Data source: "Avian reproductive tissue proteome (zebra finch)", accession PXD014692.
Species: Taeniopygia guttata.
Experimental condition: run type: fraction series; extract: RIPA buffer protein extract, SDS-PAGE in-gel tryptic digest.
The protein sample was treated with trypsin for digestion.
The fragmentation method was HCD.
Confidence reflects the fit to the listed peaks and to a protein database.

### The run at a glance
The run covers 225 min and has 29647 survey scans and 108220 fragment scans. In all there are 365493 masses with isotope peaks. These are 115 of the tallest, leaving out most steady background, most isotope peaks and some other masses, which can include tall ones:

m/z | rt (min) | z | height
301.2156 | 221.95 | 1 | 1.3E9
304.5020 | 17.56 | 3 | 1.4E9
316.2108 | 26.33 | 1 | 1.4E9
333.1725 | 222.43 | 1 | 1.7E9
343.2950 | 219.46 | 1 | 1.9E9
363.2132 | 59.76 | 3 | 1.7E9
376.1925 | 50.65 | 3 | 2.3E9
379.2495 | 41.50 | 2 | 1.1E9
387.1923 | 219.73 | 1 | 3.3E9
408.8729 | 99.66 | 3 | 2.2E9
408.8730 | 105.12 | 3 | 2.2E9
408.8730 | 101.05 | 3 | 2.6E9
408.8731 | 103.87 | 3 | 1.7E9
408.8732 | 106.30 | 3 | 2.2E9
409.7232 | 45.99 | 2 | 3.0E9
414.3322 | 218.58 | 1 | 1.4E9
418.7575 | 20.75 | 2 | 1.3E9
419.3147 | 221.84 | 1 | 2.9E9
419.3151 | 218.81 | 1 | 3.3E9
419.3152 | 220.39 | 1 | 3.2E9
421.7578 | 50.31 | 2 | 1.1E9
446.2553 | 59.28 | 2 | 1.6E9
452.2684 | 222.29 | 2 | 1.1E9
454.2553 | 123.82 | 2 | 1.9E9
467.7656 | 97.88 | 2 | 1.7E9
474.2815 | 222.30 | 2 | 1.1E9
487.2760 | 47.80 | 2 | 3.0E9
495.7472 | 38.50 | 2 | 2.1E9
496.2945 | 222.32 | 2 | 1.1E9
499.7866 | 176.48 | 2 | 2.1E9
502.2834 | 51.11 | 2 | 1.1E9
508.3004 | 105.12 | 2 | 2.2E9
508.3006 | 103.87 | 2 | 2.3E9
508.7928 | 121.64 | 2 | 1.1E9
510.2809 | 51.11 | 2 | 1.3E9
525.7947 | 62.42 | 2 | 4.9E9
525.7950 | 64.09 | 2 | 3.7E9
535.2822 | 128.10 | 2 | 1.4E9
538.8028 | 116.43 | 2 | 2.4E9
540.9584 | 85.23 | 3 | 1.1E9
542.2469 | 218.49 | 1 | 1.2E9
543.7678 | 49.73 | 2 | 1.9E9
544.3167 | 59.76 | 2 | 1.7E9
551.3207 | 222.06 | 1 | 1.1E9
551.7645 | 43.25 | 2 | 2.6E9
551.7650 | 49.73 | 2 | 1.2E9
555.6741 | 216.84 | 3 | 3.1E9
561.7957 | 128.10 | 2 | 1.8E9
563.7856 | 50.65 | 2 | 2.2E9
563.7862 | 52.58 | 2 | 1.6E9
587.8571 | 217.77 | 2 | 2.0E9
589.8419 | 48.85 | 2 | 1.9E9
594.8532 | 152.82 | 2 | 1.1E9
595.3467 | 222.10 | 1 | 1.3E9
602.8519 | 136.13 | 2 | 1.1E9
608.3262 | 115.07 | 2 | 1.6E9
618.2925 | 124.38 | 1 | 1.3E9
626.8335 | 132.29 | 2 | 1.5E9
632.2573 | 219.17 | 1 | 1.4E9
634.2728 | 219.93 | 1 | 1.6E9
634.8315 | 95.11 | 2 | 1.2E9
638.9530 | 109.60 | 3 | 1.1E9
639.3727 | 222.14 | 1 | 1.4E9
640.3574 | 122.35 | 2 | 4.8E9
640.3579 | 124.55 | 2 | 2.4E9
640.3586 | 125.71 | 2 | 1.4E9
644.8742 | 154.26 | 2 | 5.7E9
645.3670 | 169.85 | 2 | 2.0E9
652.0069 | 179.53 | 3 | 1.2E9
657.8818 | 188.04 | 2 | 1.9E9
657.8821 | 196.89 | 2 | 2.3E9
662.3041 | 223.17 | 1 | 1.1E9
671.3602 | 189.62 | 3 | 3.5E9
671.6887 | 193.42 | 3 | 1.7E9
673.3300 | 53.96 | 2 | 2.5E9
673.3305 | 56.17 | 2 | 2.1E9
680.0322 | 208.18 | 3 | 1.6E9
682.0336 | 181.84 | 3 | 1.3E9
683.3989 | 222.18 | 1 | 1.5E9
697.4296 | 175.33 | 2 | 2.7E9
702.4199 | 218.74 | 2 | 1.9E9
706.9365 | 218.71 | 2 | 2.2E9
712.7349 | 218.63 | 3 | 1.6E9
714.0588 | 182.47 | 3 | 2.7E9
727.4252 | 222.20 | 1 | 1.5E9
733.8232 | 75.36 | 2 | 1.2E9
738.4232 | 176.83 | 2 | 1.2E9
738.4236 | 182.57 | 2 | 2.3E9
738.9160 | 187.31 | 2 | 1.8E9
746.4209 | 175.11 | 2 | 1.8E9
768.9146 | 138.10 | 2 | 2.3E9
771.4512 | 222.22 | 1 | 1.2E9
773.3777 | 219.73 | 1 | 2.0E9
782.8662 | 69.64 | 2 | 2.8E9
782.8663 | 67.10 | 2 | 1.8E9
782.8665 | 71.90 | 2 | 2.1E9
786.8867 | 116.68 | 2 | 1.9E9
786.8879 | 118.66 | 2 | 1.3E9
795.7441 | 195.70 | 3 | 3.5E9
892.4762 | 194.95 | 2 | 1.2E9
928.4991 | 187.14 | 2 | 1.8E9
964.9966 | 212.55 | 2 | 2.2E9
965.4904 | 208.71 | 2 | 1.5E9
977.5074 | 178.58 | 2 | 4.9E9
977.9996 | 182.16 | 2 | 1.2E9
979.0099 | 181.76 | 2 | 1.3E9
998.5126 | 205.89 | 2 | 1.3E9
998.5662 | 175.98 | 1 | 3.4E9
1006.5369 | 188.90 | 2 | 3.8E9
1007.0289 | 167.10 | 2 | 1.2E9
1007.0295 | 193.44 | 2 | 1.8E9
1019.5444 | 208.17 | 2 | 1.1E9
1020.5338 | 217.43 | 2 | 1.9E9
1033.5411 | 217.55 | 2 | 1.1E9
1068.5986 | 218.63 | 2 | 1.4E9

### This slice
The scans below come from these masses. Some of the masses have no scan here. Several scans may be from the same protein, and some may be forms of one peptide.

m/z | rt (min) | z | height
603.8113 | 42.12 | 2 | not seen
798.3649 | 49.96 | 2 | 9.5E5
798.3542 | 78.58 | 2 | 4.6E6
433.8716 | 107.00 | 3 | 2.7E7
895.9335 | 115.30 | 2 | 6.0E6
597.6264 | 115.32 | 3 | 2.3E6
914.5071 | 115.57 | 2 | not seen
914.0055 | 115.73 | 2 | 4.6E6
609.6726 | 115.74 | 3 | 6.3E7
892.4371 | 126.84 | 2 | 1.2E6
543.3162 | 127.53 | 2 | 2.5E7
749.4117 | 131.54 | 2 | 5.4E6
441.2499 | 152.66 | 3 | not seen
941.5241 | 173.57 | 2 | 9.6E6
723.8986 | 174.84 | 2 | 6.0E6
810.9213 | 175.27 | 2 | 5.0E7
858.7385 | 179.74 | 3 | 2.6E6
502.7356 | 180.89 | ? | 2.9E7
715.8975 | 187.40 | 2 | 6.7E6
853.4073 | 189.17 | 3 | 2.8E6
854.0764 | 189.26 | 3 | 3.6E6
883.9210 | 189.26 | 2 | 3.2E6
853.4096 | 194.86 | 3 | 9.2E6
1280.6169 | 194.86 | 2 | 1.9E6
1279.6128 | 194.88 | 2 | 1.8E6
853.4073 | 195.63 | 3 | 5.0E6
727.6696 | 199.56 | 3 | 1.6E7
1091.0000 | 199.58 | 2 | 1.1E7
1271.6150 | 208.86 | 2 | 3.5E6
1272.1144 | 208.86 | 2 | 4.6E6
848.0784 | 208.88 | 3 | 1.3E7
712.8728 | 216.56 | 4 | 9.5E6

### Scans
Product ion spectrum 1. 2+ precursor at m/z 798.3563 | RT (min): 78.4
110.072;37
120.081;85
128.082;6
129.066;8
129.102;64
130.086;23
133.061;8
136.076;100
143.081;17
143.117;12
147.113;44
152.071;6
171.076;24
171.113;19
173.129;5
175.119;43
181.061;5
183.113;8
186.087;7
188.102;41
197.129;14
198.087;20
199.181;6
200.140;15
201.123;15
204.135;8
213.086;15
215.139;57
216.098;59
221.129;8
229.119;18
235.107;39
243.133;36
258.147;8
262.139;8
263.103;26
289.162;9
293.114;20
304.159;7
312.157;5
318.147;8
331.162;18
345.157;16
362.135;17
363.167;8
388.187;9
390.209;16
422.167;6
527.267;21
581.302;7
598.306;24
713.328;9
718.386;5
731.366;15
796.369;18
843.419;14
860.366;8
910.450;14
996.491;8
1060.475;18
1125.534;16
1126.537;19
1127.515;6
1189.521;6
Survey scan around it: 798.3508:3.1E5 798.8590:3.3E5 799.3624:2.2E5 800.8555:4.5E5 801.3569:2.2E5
Peptide: ELYESLM[Oxidation]DAHTNR at M+1
Match confidence: probable, 90%
From: Protein MIX23 (MIX23, B5FX56)
Identified fragments: 110.072 is H immonium; 136.076 is Y immonium; 175.119 is y1; 215.139 is a2; 243.133 is b2; 289.162 is y2; 388.187 is b3-18; 390.209 is y3; 422.167 is y7-17(2+); 527.267 is y4; 598.306 is y5; 713.328 is y6; 796.369 is y7-64; 860.366 is y7; 1060.475 is y9; 1189.521 is y10

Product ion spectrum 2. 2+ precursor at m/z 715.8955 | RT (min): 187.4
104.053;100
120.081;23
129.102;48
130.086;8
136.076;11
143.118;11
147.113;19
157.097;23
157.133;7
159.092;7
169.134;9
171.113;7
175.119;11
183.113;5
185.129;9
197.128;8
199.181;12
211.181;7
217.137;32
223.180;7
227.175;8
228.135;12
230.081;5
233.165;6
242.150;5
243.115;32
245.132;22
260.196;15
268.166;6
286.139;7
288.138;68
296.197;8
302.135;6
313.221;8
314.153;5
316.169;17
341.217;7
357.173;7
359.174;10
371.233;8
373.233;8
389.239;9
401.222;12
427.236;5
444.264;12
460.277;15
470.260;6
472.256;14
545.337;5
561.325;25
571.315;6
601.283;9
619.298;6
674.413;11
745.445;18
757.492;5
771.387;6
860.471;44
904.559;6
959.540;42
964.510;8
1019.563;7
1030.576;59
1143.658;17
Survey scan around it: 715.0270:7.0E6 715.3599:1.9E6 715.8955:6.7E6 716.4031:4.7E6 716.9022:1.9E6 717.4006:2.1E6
Peptide: GVMLAVDAITAELK
Match confidence: probable, 90%
From: 60 kDa heat shock protein, mitochondrial (HSPD1, H0ZJV4)
Identified fragments: 104.053 is M immonium; 129.102 is a2; 130.086 is y1-17; 143.118 is internal AV-28; 147.113 is y1; 157.097 is b2; 157.133 is internal LA-28; 171.113 is internal AV; 185.129 is internal LA; 217.137 is internal ML-28; 245.132 is internal ML; 260.196 is y2; 286.139 is internal AVD; 288.138 is b3; 302.135 is internal TAE; 316.169 is internal MLA; 371.233 is y3-18; 389.239 is y3; 401.222 is b4; 444.264 is a5; 460.277 is y4; 472.256 is b5; 561.325 is y5; 674.413 is y6; 745.445 is y7; 860.471 is y8; 959.540 is y9; 1030.576 is y10; 1143.658 is y11

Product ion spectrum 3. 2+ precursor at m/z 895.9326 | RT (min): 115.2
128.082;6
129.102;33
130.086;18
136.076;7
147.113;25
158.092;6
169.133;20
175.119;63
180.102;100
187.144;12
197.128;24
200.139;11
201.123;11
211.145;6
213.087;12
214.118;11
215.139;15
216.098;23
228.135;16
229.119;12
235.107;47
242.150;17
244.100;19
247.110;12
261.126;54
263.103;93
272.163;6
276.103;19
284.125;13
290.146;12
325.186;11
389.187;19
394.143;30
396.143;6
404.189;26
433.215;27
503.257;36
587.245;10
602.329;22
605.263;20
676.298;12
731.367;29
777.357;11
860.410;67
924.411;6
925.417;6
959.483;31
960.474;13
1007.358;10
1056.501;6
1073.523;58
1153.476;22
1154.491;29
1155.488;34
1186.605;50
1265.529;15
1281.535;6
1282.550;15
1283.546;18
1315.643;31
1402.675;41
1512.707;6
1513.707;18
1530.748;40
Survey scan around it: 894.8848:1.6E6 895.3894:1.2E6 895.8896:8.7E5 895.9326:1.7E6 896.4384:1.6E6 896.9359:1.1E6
Peptide: LM[Oxidation]QSELNVEEVVNDR
Match confidence: secure, 99%
From: Protein MIX23 (MIX23, B5FX56)
Identified fragments: 158.092 is y1-17; 175.119 is y1; 197.128 is b2-64; 200.139 is internal LN-28; 201.123 is internal VE-28; 214.118 is internal NV; 216.098 is internal QS; 228.135 is internal LN; 229.119 is internal VE; 261.126 is b2; 276.103 is internal M[Oxidation]Q; 290.146 is y2; 325.186 is b3-64; 389.187 is b3; 404.189 is y3; 503.257 is y4; 587.245 is b5-18; 602.329 is y5; 605.263 is b5; 731.367 is y6; 860.410 is y7; 959.483 is y8; 1056.501 is y9-17; 1073.523 is y9; 1186.605 is y10; 1315.643 is y11; 1402.675 is y12; 1512.707 is y13-18; 1513.707 is y13-17; 1530.748 is y13

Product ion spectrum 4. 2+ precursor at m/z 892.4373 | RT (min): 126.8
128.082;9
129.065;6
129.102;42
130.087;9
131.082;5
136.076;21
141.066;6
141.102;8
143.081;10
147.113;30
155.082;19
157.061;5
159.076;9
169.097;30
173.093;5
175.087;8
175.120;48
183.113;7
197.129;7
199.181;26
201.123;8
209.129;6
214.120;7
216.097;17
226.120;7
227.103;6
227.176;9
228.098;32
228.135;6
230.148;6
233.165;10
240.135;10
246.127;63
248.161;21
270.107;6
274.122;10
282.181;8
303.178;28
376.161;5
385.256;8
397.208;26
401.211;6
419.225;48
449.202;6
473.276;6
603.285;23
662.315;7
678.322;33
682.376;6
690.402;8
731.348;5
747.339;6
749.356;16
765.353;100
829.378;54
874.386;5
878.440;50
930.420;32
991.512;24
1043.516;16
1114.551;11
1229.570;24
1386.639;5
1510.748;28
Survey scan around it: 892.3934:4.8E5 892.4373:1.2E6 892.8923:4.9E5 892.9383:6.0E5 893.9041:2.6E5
Peptide: C[Carbamidomethyl]IPALDALTPANEDQR
Match confidence: secure, 99%
From: 60 kDa heat shock protein, mitochondrial (HSPD1, H0ZJV4)
Identified fragments: 175.120 is y1; 246.127 is a2; 274.122 is b2; 282.181 is internal IPA; 303.178 is y2; 397.208 is internal PALD; 829.378 is y7; 930.420 is y8; 1043.516 is y9; 1114.551 is y10; 1229.570 is y11; 1510.748 is y14

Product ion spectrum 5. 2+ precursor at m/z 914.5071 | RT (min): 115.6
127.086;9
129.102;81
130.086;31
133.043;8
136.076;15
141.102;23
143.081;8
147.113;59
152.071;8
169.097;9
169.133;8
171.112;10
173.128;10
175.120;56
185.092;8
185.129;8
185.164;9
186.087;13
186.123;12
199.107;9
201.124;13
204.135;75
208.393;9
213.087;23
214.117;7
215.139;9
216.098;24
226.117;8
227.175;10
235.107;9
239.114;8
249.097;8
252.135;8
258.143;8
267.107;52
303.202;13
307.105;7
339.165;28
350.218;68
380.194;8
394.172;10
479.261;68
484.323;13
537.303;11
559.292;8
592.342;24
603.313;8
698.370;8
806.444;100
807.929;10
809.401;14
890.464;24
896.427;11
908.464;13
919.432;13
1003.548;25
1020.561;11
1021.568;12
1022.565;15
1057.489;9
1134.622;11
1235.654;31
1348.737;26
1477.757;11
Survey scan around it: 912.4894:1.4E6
Peptide: IVHELNTTIPTASFVGK at M+1
Match confidence: secure, 99%
From: Protein MIX23 (MIX23, B5FX56)
Identified fragments: 129.102 is y1-18; 130.086 is y1-17; 147.113 is y1; 171.112 is internal PT-28; 185.164 is a2; 186.123 is y2-18; 199.107 is internal PT; 204.135 is y2; 215.139 is internal TI; 216.098 is internal NT; 235.107 is internal SF; 239.114 is internal HE-28; 249.097 is internal HE-18; 267.107 is internal HE; 303.202 is y3; 350.218 is b3; 380.194 is internal HEL; 479.261 is b4; 537.303 is y5; 592.342 is b5; 603.313 is internal PTASFV; 806.444 is y8; 807.929 is y15(2+); 890.464 is b8-18; 1003.548 is b9-18; 1020.561 is y10; 1021.568 is b9; 1022.565 is b9 13C; 1235.654 is y12; 1348.737 is y13

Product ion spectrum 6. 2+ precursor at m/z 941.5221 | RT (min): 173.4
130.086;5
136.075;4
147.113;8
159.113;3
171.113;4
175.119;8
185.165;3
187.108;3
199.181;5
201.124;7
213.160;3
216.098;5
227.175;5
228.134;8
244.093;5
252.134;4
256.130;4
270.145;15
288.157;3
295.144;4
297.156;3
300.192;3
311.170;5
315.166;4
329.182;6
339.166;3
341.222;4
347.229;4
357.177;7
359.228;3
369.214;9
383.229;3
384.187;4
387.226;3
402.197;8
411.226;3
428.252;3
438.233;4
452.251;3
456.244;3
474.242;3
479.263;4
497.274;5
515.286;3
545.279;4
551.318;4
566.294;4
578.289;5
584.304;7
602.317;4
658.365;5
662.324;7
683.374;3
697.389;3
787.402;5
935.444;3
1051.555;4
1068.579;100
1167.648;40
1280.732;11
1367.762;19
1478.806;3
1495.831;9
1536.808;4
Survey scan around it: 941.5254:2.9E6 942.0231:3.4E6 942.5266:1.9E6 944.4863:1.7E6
Peptide: ISSVQSIVPALEIANANR
Match confidence: secure, 99%
From: 60 kDa heat shock protein, mitochondrial (HSPD1, H0ZJV4)
Identified fragments: 159.113 is internal SV-28; 175.119 is y1; 185.165 is internal IV-28; 187.108 is internal SV; 201.124 is b2; 213.160 is internal IV; 216.098 is internal QS; 228.134 is internal VQ; 270.145 is b3-18; 288.157 is b3; 297.156 is internal SVQ-18; 300.192 is internal SIV; 311.170 is internal QSI-18; 315.166 is internal SVQ; 329.182 is internal QSI; 359.228 is a4; 369.214 is b4-18; 387.226 is b4; 402.197 is internal SSVQ; 411.226 is internal PALE; 428.252 is internal VQSI; 474.242 is y4; 497.274 is b5-18; 515.286 is b5; 545.279 is y5; 584.304 is b6-18; 602.317 is b6; 658.365 is y6; 697.389 is b7-18; 787.402 is y7; 1051.555 is y10-17; 1068.579 is y10; 1167.648 is y11; 1280.732 is y12; 1367.762 is y13; 1478.806 is y14-17; 1495.831 is y14

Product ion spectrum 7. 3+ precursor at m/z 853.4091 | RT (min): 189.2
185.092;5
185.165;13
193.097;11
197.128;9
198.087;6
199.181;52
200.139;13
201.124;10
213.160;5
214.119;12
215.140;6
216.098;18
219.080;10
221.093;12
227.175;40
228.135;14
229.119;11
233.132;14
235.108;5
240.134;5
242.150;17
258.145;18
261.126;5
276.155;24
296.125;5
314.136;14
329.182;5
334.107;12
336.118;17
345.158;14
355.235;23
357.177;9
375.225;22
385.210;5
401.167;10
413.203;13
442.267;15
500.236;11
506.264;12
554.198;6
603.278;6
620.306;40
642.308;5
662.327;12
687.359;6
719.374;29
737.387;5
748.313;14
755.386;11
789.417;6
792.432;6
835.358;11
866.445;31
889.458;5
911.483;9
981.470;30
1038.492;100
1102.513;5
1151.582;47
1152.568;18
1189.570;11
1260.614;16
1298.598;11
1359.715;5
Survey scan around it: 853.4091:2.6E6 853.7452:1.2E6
Peptide: ILQSPSEVGYDAM[Oxidation]LGDFVNMVEK
Match confidence: secure, 99%
From: 60 kDa heat shock protein, mitochondrial (HSPD1, H0ZJV4)
Identified fragments: 185.092 is internal SP; 193.097 is internal GY-28; 198.087 is internal QS-18; 199.181 is a2; 201.124 is internal EV-28; 214.119 is internal VN; 216.098 is internal QS; 219.080 is internal AM[Oxidation]; 221.093 is internal GY; 227.175 is b2; 229.119 is internal EV; 233.132 is internal M[Oxidation]L-28; 242.150 is internal LQ; 258.145 is y2-18; 261.126 is internal M[Oxidation]L; 276.155 is y2; 296.125 is internal PSE-18; 314.136 is internal PSE; 329.182 is internal LQS; 334.107 is internal DAM[Oxidation]; 336.118 is internal GYD; 345.158 is internal VNM; 355.235 is b3; 375.225 is y3; 401.167 is internal SPSE; 413.203 is internal PSEV; 442.267 is b4; 506.264 is y4; 603.278 is y5-17; 620.306 is y5; 719.374 is y6; 737.387 is b7-18; 755.386 is b7; 866.445 is y7; 911.483 is b9; 981.470 is y8; 1038.492 is y9; 1102.513 is y20(2+); 1151.582 is y10; 1189.570 is b11; 1260.614 is b12; 1298.598 is y11

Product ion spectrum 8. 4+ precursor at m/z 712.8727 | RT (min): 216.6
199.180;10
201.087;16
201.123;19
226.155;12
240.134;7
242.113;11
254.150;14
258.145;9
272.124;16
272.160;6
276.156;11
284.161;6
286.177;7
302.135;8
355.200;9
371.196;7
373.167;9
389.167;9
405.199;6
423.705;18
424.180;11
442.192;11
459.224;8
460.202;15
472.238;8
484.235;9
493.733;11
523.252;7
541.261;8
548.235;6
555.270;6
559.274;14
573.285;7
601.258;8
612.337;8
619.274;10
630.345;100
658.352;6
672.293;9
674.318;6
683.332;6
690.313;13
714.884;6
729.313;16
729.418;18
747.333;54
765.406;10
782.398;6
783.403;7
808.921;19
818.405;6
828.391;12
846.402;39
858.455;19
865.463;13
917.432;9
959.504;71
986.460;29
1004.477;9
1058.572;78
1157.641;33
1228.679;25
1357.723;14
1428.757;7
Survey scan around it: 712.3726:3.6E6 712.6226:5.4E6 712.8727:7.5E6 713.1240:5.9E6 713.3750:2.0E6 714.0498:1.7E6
Peptide: TALM[Oxidation]DAAGVASLLSTAEAVVTEVPKEEK at M+2
Match confidence: secure, 99%
From: 60 kDa heat shock protein, mitochondrial (HSPD1, H0ZJV4)
Identified fragments: 201.087 is internal AE; 201.123 is internal SL; 226.155 is internal PK; 254.150 is internal ASL-18; 258.145 is y2-18; 272.124 is internal AEA; 272.160 is internal ASL; 276.156 is y2; 286.177 is b3; 302.135 is internal TAE; 355.200 is internal PKE; 389.167 is internal STAE; 405.199 is y3; 548.235 is b5; 601.258 is b6-18; 612.337 is y5-18; 619.274 is b6; 630.345 is y5; 683.332 is b8-64; 690.313 is b7; 714.884 is y13(2+); 729.418 is y6; 747.333 is b8; 765.406 is y14(2+); 782.398 is b9-64; 783.403 is b9-64 13C; 808.921 is y15(2+); 818.405 is a9; 828.391 is b9-18; 846.402 is b9; 858.455 is y7; 865.463 is y16(2+); 917.432 is b10; 959.504 is y8; 986.460 is b11-18; 1004.477 is b11; 1058.572 is y9; 1157.641 is y10; 1228.679 is y11; 1357.723 is y12; 1428.757 is y13

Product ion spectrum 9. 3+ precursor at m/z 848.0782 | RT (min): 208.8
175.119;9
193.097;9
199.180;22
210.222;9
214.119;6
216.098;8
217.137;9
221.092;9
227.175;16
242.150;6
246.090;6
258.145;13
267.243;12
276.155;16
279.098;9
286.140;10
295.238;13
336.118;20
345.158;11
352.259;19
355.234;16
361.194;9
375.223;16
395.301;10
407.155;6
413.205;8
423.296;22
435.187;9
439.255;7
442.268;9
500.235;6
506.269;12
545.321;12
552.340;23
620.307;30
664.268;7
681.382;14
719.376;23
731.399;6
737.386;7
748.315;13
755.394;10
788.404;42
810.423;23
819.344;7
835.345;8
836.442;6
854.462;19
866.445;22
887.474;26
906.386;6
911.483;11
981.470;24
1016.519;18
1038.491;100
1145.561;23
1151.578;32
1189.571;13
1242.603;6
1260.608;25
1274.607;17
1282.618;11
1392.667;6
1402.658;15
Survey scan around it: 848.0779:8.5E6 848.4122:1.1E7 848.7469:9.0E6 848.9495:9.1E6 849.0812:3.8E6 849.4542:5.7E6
Compared with scan 7, the neutral mass is about 15.99 Da lighter. Recurring here: scan 7's y3, y4, y5, y6, y7, y8, y9 and y10. Shifted by that mass: scan 7's y11 to 1282.618.
Peptide: ILQSPSEVGYDAMLGDFVNMVEK
Match confidence: secure, 99%
From: 60 kDa heat shock protein, mitochondrial (HSPD1, H0ZJV4)
Identified fragments: 193.097 is internal GY-28; 199.180 is a2; 214.119 is internal VN; 216.098 is internal QS; 221.092 is internal GY; 227.175 is b2; 242.150 is internal LQ; 246.090 is internal NM; 258.145 is y2-18; 276.155 is y2; 279.098 is internal YD; 286.140 is internal EVG; 336.118 is internal GYD; 345.158 is internal VNM; 355.234 is b3; 375.223 is y3; 407.155 is internal GYDA; 413.205 is internal PSEV; 435.187 is internal VGYD; 442.268 is b4; 506.269 is y4; 620.307 is y5; 719.376 is y6; 737.386 is b7-18; 755.394 is b7; 854.462 is b8; 866.445 is y7; 911.483 is b9; 981.470 is y8; 1038.491 is y9; 1151.578 is y10; 1189.571 is b11; 1242.603 is b12-18; 1260.608 is b12; 1282.618 is y11

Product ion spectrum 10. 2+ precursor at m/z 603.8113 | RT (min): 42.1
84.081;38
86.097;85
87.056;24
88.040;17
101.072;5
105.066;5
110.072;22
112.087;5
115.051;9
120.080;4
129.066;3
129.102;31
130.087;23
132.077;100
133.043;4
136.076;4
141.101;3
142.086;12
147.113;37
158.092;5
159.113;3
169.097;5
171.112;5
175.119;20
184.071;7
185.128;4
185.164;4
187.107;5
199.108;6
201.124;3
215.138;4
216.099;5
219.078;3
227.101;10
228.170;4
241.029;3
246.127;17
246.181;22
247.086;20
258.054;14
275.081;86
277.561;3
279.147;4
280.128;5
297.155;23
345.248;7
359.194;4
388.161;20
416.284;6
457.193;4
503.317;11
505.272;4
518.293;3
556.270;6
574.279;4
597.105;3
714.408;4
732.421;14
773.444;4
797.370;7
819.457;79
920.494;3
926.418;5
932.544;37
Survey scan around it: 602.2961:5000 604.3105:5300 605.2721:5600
Peptide: NC[Carbamidomethyl]ISQTSAVVK
Match confidence: secure, 99%
From: Protein MIX23 (MIX23, B5FX56)
Identified fragments: 84.081 is K-17 immonium; 86.097 is L/I immonium; 87.056 is a1; 101.072 is Q immonium; 129.102 is y1-18; 130.087 is y1-17; 133.043 is C(cam) immonium; 147.113 is y1; 171.112 is internal AV; 201.124 is internal IS; 216.099 is internal SQ; 228.170 is y2-18; 246.181 is y2; 247.086 is a2; 258.054 is b2-17; 275.081 is b2; 345.248 is y3; 359.194 is internal TSAV; 388.161 is b3; 416.284 is y4; 457.193 is b4-18; 503.317 is y5; 714.408 is y7-18; 732.421 is y7; 819.457 is y8; 932.544 is y9

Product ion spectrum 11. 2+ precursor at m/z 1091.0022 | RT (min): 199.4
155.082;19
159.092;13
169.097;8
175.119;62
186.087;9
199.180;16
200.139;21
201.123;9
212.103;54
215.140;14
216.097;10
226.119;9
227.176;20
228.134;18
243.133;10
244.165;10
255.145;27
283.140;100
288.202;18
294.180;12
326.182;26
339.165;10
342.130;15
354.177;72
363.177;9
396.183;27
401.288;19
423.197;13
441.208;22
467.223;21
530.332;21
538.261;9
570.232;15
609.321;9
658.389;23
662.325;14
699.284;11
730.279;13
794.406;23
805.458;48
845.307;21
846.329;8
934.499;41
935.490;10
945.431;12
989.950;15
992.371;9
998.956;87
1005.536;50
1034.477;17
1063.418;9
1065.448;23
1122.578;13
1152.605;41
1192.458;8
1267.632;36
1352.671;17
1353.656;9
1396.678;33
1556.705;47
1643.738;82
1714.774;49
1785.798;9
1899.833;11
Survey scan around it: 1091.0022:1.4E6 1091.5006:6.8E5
Peptide: [Acetyl]-AAPGGAASC[Carbamidomethyl]EDFAEFQELLR
Match confidence: secure, 99%
From: Protein MIX23 (MIX23, B5FX56)
Identified fragments: 155.082 is internal PG; 169.097 is internal AP; 175.119 is y1; 186.087 is internal GGA; 199.180 is internal LL-28; 212.103 is internal PGG; 215.140 is internal EL-28; 226.119 is internal APG; 227.176 is internal LL; 243.133 is internal EL; 283.140 is internal APGG; 288.202 is y2; 339.165 is b4; 354.177 is internal PGGAA; 396.183 is b5; 401.288 is y3; 441.208 is internal PGGAAS; 467.223 is b6; 530.332 is y4; 538.261 is b7; 658.389 is y5; 805.458 is y6; 934.499 is y7; 989.950 is y18-18(2+); 998.956 is y18(2+); 1005.536 is y8; 1034.477 is y19(2+); 1152.605 is y9; 1267.632 is y10; 1396.678 is y11; 1556.705 is y12; 1643.738 is y13; 1714.774 is y14; 1785.798 is y15

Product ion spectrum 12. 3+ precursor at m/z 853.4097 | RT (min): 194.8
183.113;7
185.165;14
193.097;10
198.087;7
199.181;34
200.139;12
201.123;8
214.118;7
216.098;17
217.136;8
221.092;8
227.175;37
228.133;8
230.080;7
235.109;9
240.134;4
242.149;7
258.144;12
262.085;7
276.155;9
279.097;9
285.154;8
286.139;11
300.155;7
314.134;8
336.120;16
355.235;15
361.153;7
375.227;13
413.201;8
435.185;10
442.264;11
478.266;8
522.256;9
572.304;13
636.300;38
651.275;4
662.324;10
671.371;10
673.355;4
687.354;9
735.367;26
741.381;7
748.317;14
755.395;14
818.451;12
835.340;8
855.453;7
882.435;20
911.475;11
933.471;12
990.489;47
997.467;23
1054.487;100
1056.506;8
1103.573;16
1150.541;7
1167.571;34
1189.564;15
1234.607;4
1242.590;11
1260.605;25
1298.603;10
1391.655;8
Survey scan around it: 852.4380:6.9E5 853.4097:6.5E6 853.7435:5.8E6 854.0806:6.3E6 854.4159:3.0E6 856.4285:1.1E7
The same precursor as scan 7, but 6 min later. A modification may sit on another residue here, which would move the fragments between the two sites. The peaks in common include that scan's b4, b7, b9, b11, b12, y2, y3 and y11.
Peptide: ILQSPSEVGYDAMLGDFVNM[Oxidation]VEK
Match confidence: secure, 99%
From: 60 kDa heat shock protein, mitochondrial (HSPD1, H0ZJV4)
Identified fragments: 193.097 is internal GY-28; 198.087 is internal QS-18; 199.181 is a2; 214.118 is internal VN; 216.098 is internal QS; 221.092 is internal GY; 227.175 is b2; 242.149 is internal LQ; 258.144 is y2-18; 262.085 is internal NM[Oxidation]; 276.155 is y2; 279.097 is internal YD; 286.139 is internal EVG; 314.134 is internal PSE; 336.120 is internal GYD; 355.235 is b3; 361.153 is internal VNM[Oxidation]; 375.227 is y3; 413.201 is internal PSEV; 435.185 is internal VGYD; 442.264 is b4; 522.256 is y4; 572.304 is y5-64; 636.300 is y5; 671.371 is y6-64; 735.367 is y6; 755.395 is b7; 882.435 is y7; 911.475 is b9; 933.471 is y8-64; 990.489 is y9-64; 997.467 is y8; 1054.487 is y9; 1103.573 is y10-64; 1150.541 is y10-17; 1167.571 is y10; 1189.564 is b11; 1234.607 is y11-64; 1242.590 is b12-18; 1260.605 is b12; 1298.603 is y11; 1391.655 is b13

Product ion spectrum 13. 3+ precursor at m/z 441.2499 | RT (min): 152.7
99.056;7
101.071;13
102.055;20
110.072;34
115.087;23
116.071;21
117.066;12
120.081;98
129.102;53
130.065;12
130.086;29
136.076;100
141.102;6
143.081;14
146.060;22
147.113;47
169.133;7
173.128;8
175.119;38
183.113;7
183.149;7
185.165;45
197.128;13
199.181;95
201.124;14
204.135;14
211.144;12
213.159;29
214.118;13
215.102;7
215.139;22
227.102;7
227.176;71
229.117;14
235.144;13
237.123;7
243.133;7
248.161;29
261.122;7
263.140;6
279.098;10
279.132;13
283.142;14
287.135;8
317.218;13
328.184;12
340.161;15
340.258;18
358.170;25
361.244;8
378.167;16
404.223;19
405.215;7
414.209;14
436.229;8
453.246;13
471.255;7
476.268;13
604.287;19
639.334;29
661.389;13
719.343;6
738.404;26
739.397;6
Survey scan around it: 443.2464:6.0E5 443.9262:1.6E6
Peptide: GSAAAIIVYDITK
Match confidence: secure, 99%
From: RAB22A, member RAS oncogene family (RAB22A, A0A674HRY6)
Identified fragments: 116.071 is y2-17(2+); 117.066 is a2; 129.102 is y1-18; 130.086 is y1-17; 136.076 is Y immonium; 147.113 is y1; 214.118 is internal AAA; 248.161 is y2; 287.135 is b4; 340.161 is b5-18; 358.170 is b5; 361.244 is y3; 378.167 is internal VYD; 453.246 is b6-18; 471.255 is b6; 476.268 is y4; 639.334 is y5; 738.404 is y6

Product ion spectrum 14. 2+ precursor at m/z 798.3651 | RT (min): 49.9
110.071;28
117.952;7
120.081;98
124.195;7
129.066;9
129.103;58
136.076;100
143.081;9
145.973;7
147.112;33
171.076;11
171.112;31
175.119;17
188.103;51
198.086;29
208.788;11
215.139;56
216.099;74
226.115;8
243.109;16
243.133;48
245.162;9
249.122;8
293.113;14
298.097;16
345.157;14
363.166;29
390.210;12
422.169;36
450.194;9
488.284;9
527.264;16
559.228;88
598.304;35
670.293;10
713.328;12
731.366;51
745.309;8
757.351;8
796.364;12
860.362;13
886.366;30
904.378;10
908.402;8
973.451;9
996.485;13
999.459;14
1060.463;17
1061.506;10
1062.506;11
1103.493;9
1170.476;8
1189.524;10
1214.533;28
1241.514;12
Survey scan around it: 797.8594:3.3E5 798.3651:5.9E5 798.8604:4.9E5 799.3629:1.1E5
Peptide: ELYESLM[Oxidation]DAHTNR at M+1
Match confidence: secure, 99%
From: Protein MIX23 (MIX23, B5FX56)
Identified fragments: 110.071 is H immonium; 136.076 is Y immonium; 175.119 is y1; 215.139 is a2; 243.133 is b2; 390.210 is y3; 422.169 is y7-17(2+); 527.264 is y4; 598.304 is y5; 713.328 is y6; 796.364 is y7-64; 860.362 is y7; 973.451 is y8; 996.485 is y9-64; 1189.524 is y10

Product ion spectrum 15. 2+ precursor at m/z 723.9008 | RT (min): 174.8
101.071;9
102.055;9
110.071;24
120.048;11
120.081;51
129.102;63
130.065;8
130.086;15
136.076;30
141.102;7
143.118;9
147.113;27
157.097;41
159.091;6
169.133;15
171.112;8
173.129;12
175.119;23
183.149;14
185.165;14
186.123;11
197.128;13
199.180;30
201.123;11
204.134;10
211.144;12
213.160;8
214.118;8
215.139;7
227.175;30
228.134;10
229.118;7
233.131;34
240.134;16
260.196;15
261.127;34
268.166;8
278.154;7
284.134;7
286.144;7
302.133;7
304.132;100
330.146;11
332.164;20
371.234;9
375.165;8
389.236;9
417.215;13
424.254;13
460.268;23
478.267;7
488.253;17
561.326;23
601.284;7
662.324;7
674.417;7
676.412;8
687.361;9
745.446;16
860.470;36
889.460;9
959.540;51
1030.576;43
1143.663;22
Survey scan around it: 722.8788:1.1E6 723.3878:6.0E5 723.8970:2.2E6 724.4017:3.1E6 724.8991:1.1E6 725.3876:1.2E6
Relative to scan 2, this peptide measures about 16.01 Da heavier. Recurring here: scan 2's y2, y3, y5, y7, y8, y9, y10 and y11.
Peptide: GVM[Oxidation]LAVDAITAELK
Match confidence: secure, 99%
From: 60 kDa heat shock protein, mitochondrial (HSPD1, H0ZJV4)
Identified fragments: 102.055 is E immonium; 129.102 is a2; 130.086 is y1-17; 143.118 is internal AV-28; 147.113 is y1; 157.097 is b2; 171.112 is internal AV; 197.128 is internal IT-18; 215.139 is internal IT; 233.131 is internal M[Oxidation]L-28; 240.134 is b3-64; 260.196 is y2; 261.127 is internal M[Oxidation]L; 302.133 is internal TAE; 304.132 is b3; 332.164 is internal M[Oxidation]LA; 389.236 is y3; 417.215 is b4; 424.254 is b5-64; 488.253 is b5; 561.326 is y5; 745.446 is y7; 860.470 is y8; 959.540 is y9; 1030.576 is y10; 1143.663 is y11

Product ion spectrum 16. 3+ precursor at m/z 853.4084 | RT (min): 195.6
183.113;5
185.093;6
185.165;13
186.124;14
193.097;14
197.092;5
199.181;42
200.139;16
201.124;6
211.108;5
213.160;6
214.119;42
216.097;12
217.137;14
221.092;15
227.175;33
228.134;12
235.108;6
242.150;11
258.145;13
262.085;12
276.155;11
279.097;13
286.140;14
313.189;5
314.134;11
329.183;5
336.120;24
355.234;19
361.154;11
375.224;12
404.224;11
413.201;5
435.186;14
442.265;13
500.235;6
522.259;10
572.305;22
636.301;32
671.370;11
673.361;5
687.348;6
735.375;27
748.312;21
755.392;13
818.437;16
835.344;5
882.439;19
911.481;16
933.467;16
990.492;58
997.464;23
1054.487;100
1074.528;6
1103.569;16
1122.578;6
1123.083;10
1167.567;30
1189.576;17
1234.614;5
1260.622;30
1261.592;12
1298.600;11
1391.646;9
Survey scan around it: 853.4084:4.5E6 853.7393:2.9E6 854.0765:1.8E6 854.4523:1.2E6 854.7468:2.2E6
The same precursor as scan 7, but 6 min later. A modification may sit on another residue here, which would move the fragments between the two sites. Shared peaks include that scan's b4, b7, b9, b11, b12, y2, y3 and y11.
Peptide: ILQSPSEVGYDAMLGDFVNM[Oxidation]VEK
Match confidence: secure, 99%
From: 60 kDa heat shock protein, mitochondrial (HSPD1, H0ZJV4)
Identified fragments: 185.093 is internal SP; 186.124 is internal VN-28; 193.097 is internal GY-28; 199.181 is a2; 214.119 is internal VN; 216.097 is internal QS; 221.092 is internal GY; 227.175 is b2; 242.150 is internal LQ; 258.145 is y2-18; 262.085 is internal NM[Oxidation]; 276.155 is y2; 279.097 is internal YD; 286.140 is internal EVG; 314.134 is internal PSE; 329.183 is internal LQS; 336.120 is internal GYD; 355.234 is b3; 361.154 is internal VNM[Oxidation]; 375.224 is y3; 413.201 is internal PSEV; 435.186 is internal VGYD; 442.265 is b4; 522.259 is y4; 572.305 is y5-64; 636.301 is y5; 671.370 is y6-64; 735.375 is y6; 755.392 is b7; 818.437 is y7-64; 882.439 is y7; 911.481 is b9; 933.467 is y8-64; 990.492 is y9-64; 997.464 is y8; 1054.487 is y9; 1103.569 is y10-64; 1167.567 is y10; 1189.576 is b11; 1234.614 is y11-64; 1260.622 is b12; 1298.600 is y11; 1391.646 is b13

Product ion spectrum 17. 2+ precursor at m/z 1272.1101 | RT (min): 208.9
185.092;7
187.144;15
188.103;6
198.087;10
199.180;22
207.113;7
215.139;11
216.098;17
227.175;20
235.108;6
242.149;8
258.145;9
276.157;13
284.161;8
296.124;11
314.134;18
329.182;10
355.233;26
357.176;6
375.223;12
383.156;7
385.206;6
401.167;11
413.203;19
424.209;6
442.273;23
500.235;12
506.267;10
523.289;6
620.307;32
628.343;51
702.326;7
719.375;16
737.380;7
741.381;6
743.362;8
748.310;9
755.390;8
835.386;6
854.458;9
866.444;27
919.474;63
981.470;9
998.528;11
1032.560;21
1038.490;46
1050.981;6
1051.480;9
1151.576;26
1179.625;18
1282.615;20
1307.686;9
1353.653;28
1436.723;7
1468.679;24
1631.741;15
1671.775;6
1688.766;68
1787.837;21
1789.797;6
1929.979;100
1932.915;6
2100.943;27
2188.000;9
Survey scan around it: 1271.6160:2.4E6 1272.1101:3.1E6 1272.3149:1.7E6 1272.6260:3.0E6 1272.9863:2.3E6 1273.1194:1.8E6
Peptide: ILQSPSEVGYDAMLGDFVNMVEK at M+1
Match confidence: secure, 99%
From: 60 kDa heat shock protein, mitochondrial (HSPD1, H0ZJV4)
Identified fragments: 185.092 is internal SP; 188.103 is internal QS-28; 198.087 is internal QS-18; 199.180 is a2; 216.098 is internal QS; 227.175 is b2; 242.149 is internal LQ; 258.145 is y2-18; 276.157 is y2; 296.124 is internal PSE-18; 314.134 is internal PSE; 329.182 is internal LQS; 355.233 is b3; 375.223 is y3; 401.167 is internal SPSE; 413.203 is internal PSEV; 506.267 is y4; 620.307 is y5; 719.375 is y6; 737.380 is b7-18; 755.390 is b7; 854.458 is b8; 866.444 is y7; 981.470 is y8; 1038.490 is y9; 1050.981 is y19(2+); 1051.480 is y19(2+) 13C; 1151.576 is y10; 1282.615 is y11; 1353.653 is y12; 1468.679 is y13; 1631.741 is y14; 1688.766 is y15; 1787.837 is y16; 2100.943 is y19; 2188.000 is y20

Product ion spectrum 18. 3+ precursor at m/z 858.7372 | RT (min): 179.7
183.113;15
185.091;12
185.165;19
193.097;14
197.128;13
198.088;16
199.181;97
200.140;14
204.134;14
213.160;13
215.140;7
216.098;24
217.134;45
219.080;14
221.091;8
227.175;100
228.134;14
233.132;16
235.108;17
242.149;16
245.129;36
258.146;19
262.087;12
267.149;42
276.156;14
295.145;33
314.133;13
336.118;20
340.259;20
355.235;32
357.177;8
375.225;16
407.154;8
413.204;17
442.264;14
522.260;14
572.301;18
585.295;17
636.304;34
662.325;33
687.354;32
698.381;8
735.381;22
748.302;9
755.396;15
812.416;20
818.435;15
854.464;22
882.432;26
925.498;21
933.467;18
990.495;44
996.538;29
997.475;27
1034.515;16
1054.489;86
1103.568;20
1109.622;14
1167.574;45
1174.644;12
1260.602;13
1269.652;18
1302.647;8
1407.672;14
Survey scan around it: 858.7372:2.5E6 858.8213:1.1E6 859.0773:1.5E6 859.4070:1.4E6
Compared with scan 12, this peptide measures about 15.98 Da heavier. Recurring here: scan 12's b12, y2, y3, y4, y5, y8, y9 and y10.
Peptide: ILQSPSEVGYDAM[Oxidation]LGDFVNM[Oxidation]VEK
Match confidence: secure, 99%
From: 60 kDa heat shock protein, mitochondrial (HSPD1, H0ZJV4)
Identified fragments: 185.091 is internal SP; 193.097 is internal GY-28; 198.088 is internal QS-18; 199.181 is a2; 216.098 is internal QS; 219.080 is internal AM[Oxidation]; 221.091 is internal GY; 227.175 is b2; 242.149 is internal LQ; 258.146 is y2-18; 262.087 is internal NM[Oxidation]; 276.156 is y2; 314.133 is internal PSE; 336.118 is internal GYD; 355.235 is b3; 375.225 is y3; 407.154 is internal GYDA; 413.204 is internal PSEV; 442.264 is b4; 522.260 is y4; 572.301 is y5-64; 636.304 is y5; 755.396 is b7; 854.464 is b8; 933.467 is y8-64; 990.495 is y9-64; 997.475 is y8; 1054.489 is y9; 1167.574 is y10; 1260.602 is b12

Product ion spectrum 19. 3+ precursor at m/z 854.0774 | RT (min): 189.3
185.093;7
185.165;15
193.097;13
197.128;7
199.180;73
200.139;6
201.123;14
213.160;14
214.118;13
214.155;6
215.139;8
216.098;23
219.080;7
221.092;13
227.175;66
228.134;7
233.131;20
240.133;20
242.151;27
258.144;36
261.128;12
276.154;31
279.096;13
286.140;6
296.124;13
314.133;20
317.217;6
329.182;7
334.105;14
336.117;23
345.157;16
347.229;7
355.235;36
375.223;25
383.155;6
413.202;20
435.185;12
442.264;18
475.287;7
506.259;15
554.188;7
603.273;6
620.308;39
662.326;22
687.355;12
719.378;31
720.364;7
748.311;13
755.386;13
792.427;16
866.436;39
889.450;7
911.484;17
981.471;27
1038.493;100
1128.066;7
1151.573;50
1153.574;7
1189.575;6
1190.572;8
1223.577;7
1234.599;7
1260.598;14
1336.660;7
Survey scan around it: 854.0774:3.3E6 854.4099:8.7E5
Peptide: ILQSPSEVGYDAM[Oxidation]LGDFVNMVEK at M+2
Match confidence: secure, 99%
From: 60 kDa heat shock protein, mitochondrial (HSPD1, H0ZJV4)
Identified fragments: 185.093 is internal SP; 193.097 is internal GY-28; 199.180 is a2; 214.118 is internal VN; 214.155 is internal LQ-28; 216.098 is internal QS; 219.080 is internal AM[Oxidation]; 221.092 is internal GY; 227.175 is b2; 233.131 is internal M[Oxidation]L-28; 242.151 is internal LQ; 258.144 is y2-18; 261.128 is internal M[Oxidation]L; 276.154 is y2; 279.096 is internal YD; 286.140 is internal EVG; 296.124 is internal PSE-18; 314.133 is internal PSE; 329.182 is internal LQS; 334.105 is internal DAM[Oxidation]; 336.117 is internal GYD; 345.157 is internal VNM; 355.235 is b3; 375.223 is y3; 413.202 is internal PSEV; 435.185 is internal VGYD; 442.264 is b4; 506.259 is y4; 603.273 is y5-17; 620.308 is y5; 719.378 is y6; 755.386 is b7; 866.436 is y7; 911.484 is b9; 981.471 is y8; 1038.493 is y9; 1151.573 is y10; 1189.575 is b11; 1190.572 is b11 13C; 1260.598 is b12

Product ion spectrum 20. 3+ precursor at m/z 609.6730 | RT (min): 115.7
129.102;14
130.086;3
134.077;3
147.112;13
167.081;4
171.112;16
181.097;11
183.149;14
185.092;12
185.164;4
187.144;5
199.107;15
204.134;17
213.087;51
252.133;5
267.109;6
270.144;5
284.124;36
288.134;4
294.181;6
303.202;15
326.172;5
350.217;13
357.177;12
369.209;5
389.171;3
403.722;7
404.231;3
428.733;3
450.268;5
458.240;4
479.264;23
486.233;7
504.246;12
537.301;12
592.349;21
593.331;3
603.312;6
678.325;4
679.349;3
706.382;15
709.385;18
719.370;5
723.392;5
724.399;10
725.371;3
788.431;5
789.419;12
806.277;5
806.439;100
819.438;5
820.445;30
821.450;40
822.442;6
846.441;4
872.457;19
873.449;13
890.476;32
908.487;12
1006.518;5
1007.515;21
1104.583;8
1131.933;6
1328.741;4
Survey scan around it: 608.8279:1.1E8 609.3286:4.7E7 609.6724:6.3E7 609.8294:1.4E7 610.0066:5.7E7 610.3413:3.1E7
Peptide: IVHELNTTIPTASFVGK
Match confidence: secure, 99%
From: Protein MIX23 (MIX23, B5FX56)
Identified fragments: 129.102 is y1-18; 130.086 is y1-17; 147.112 is y1; 171.112 is internal PT-28; 181.097 is internal PT-18; 185.164 is a2; 199.107 is internal PT; 204.134 is y2; 252.133 is internal PTA-18; 267.109 is internal HE; 270.144 is internal PTA; 303.202 is y3; 350.217 is b3; 357.177 is internal ELN; 403.722 is y8(2+); 450.268 is y4; 479.264 is b4; 504.246 is internal PTASF; 537.301 is y5; 592.349 is b5; 603.312 is internal PTASFV; 706.382 is b6; 709.385 is y7; 788.431 is y8-18; 789.419 is b7-18; 806.439 is y8; 890.476 is b8-18; 908.487 is b8; 1104.583 is y11-17

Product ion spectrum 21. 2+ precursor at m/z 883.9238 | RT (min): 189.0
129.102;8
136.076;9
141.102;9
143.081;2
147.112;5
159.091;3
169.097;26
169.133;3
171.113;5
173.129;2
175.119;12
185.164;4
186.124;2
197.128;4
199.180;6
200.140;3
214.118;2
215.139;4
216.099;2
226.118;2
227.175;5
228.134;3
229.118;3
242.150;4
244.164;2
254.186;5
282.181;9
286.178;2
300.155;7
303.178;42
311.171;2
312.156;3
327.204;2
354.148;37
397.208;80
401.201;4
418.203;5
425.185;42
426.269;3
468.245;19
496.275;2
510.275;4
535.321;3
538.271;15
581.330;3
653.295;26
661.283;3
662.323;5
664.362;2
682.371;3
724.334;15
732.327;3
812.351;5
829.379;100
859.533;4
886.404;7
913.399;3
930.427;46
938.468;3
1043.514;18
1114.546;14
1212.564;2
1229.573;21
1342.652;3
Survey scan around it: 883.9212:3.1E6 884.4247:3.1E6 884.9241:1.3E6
Relative to scan 4, this peptide measures about 17.03 Da lighter. Shared peaks include that scan's y1, y2, y7, y8, y9, y10 and y11.
Peptide: C[Pyro-carbamidomethyl]IPALDALTPANEDQR
Match confidence: favoured, 70%
Competing matches: other (outside chance, 30%)
From: 60 kDa heat shock protein, mitochondrial (HSPD1, H0ZJV4), if the peptide is right
Identified fragments: 141.102 is internal PA-28; 169.097 is internal PA; 175.119 is y1; 197.128 is internal LT-18; 215.139 is internal LT; 229.118 is internal LD; 282.181 is internal IPA; 286.178 is internal ALT; 300.155 is internal ALD; 303.178 is y2; 354.148 is b3; 397.208 is internal PALD; 401.201 is internal DALT; 418.203 is y3; 425.185 is b4; 468.245 is internal PALDA; 510.275 is a5; 538.271 is b5; 581.330 is internal PALDAL; 653.295 is b6; 661.283 is y5; 724.334 is b7; 732.327 is y6; 812.351 is y7-17; 829.379 is y7; 913.399 is y8-17; 930.427 is y8; 938.468 is b9; 1043.514 is y9; 1114.546 is y10; 1229.573 is y11; 1342.652 is y12

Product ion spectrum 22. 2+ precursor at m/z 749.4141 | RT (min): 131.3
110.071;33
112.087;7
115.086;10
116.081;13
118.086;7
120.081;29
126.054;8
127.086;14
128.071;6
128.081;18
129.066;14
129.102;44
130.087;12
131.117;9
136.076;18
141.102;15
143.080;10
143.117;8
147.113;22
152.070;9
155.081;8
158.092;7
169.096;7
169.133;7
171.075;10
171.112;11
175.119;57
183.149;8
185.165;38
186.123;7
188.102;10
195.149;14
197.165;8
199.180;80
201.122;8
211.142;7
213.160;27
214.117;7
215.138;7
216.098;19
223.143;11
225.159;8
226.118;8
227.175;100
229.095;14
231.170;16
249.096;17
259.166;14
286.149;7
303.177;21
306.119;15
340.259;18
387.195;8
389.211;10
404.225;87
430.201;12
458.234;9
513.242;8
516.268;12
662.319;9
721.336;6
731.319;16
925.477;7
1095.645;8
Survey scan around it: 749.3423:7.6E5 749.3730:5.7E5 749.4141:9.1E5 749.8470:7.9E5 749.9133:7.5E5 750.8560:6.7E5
Peptide: [Gln->pyro-Glu]-QHGPPNIVVAIAGNK
Match confidence: probable, 90%
From: RAB22A, member RAS oncogene family (RAB22A, A0A674HRY6)
Identified fragments: 110.071 is H immonium; 129.102 is y1-18; 130.087 is y1-17; 147.113 is y1; 249.096 is b2; 306.119 is b3; 389.211 is y4; 925.477 is b9; 1095.645 is y11

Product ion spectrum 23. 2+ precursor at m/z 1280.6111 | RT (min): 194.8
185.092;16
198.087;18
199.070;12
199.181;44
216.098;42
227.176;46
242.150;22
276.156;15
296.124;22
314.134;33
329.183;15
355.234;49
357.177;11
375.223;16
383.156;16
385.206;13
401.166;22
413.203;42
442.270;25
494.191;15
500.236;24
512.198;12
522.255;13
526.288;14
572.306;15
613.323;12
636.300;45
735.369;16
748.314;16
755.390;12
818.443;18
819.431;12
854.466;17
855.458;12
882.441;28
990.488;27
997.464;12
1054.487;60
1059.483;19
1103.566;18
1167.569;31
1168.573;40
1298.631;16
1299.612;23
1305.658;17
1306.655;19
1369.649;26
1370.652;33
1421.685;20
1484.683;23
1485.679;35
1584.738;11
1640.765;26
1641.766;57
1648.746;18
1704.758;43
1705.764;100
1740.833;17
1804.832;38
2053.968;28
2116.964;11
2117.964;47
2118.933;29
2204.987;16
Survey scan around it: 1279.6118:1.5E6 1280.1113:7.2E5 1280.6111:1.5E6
Peptide: ILQSPSEVGYDAMLGDFVNM[Oxidation]VEK at M+2
Match confidence: secure, 99%
From: 60 kDa heat shock protein, mitochondrial (HSPD1, H0ZJV4)
Identified fragments: 199.181 is a2; 227.176 is b2; 276.156 is y2; 296.124 is internal PSE-18; 314.134 is internal PSE; 329.183 is internal LQS; 355.234 is b3; 375.223 is y3; 401.166 is internal SPSE; 413.203 is internal PSEV; 442.270 is b4; 522.255 is y4; 572.306 is y5-64; 636.300 is y5; 735.369 is y6; 755.390 is b7; 818.443 is y7-64; 854.466 is b8; 882.441 is y7; 990.488 is y9-64; 997.464 is y8; 1054.487 is y9; 1103.566 is y10-64; 1167.569 is y10; 1168.573 is y10 13C; 1305.658 is y12-64; 1306.655 is y12-64 13C; 1369.649 is y12; 1370.652 is y12 13C; 1484.683 is y13; 1485.679 is y13 13C; 1640.765 is y15-64; 1641.766 is y15-64 13C; 1704.758 is y15; 1705.764 is y15 13C; 2116.964 is y19; 2117.964 is y19 13C

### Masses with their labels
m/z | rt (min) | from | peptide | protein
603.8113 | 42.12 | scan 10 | NC[Carbamidomethyl]ISQTSAVVK | MIX23
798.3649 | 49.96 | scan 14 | ELYESLM[Oxidation]DAHTNR at M+1 | MIX23
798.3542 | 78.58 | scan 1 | ELYESLM[Oxidation]DAHTNR at M+1 | MIX23
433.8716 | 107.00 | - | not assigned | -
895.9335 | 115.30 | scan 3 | LM[Oxidation]QSELNVEEVVNDR | MIX23
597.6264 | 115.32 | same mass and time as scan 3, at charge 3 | LM[Oxidation]QSELNVEEVVNDR | MIX23
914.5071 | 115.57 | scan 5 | IVHELNTTIPTASFVGK at M+1 | MIX23
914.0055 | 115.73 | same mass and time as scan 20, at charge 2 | IVHELNTTIPTASFVGK | MIX23
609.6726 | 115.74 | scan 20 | IVHELNTTIPTASFVGK | MIX23
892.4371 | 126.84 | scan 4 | C[Carbamidomethyl]IPALDALTPANEDQR | HSPD1
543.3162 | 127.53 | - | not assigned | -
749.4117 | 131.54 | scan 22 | [Gln->pyro-Glu]-QHGPPNIVVAIAGNK | RAB22A
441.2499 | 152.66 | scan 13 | GSAAAIIVYDITK | RAB22A
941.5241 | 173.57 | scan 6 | ISSVQSIVPALEIANANR | HSPD1
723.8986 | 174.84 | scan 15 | GVM[Oxidation]LAVDAITAELK | HSPD1
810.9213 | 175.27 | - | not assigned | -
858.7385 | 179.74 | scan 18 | ILQSPSEVGYDAM[Oxidation]LGDFVNM[Oxidation]VEK | HSPD1
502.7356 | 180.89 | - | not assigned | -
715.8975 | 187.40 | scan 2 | GVMLAVDAITAELK | HSPD1
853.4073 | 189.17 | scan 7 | ILQSPSEVGYDAM[Oxidation]LGDFVNMVEK | HSPD1
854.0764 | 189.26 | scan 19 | ILQSPSEVGYDAM[Oxidation]LGDFVNMVEK at M+2 | HSPD1
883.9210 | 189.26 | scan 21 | C[Pyro-carbamidomethyl]IPALDALTPANEDQR (uncertain) | HSPD1, if the peptide is right
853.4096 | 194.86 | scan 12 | ILQSPSEVGYDAMLGDFVNM[Oxidation]VEK | HSPD1
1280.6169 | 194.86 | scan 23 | ILQSPSEVGYDAMLGDFVNM[Oxidation]VEK at M+2 | HSPD1
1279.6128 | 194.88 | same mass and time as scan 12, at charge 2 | ILQSPSEVGYDAMLGDFVNM[Oxidation]VEK | HSPD1
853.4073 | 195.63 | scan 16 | ILQSPSEVGYDAMLGDFVNM[Oxidation]VEK | HSPD1
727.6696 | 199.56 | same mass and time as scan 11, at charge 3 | [Acetyl]-AAPGGAASC[Carbamidomethyl]EDFAEFQELLR | MIX23
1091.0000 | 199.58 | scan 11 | [Acetyl]-AAPGGAASC[Carbamidomethyl]EDFAEFQELLR | MIX23
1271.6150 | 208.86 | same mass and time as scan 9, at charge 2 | ILQSPSEVGYDAMLGDFVNMVEK | HSPD1
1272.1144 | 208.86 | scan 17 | ILQSPSEVGYDAMLGDFVNMVEK at M+1 | HSPD1
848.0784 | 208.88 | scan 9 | ILQSPSEVGYDAMLGDFVNMVEK | HSPD1
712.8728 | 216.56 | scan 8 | TALM[Oxidation]DAAGVASLLSTAEAVVTEVPKEEK at M+2 | HSPD1

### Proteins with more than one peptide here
- Scans 1, 3, 5, 10, 11, 14 and 20: 5 peptides of Protein MIX23 (MIX23, B5FX56). These scans cover residues 2-21, 30-46, 55-67, 73-83 and 111-125 of its 144 residues.
- Scans 2, 4, 6, 7, 8, 9, 12, 15, 16, 17, 18, 19 and 23: 5 peptides of 60 kDa heat shock protein, mitochondrial (HSPD1, H0ZJV4). These scans cover residues 143-156, 251-268, 447-462, 494-516 and 527-554 of its 573 residues. Scan 21 may belong here too.
- Scans 13 and 22: 2 peptides of RAB22A, member RAS oncogene family (RAB22A, A0A674HRY6). These scans cover residues 77-89 and 105-119 of its 253 residues.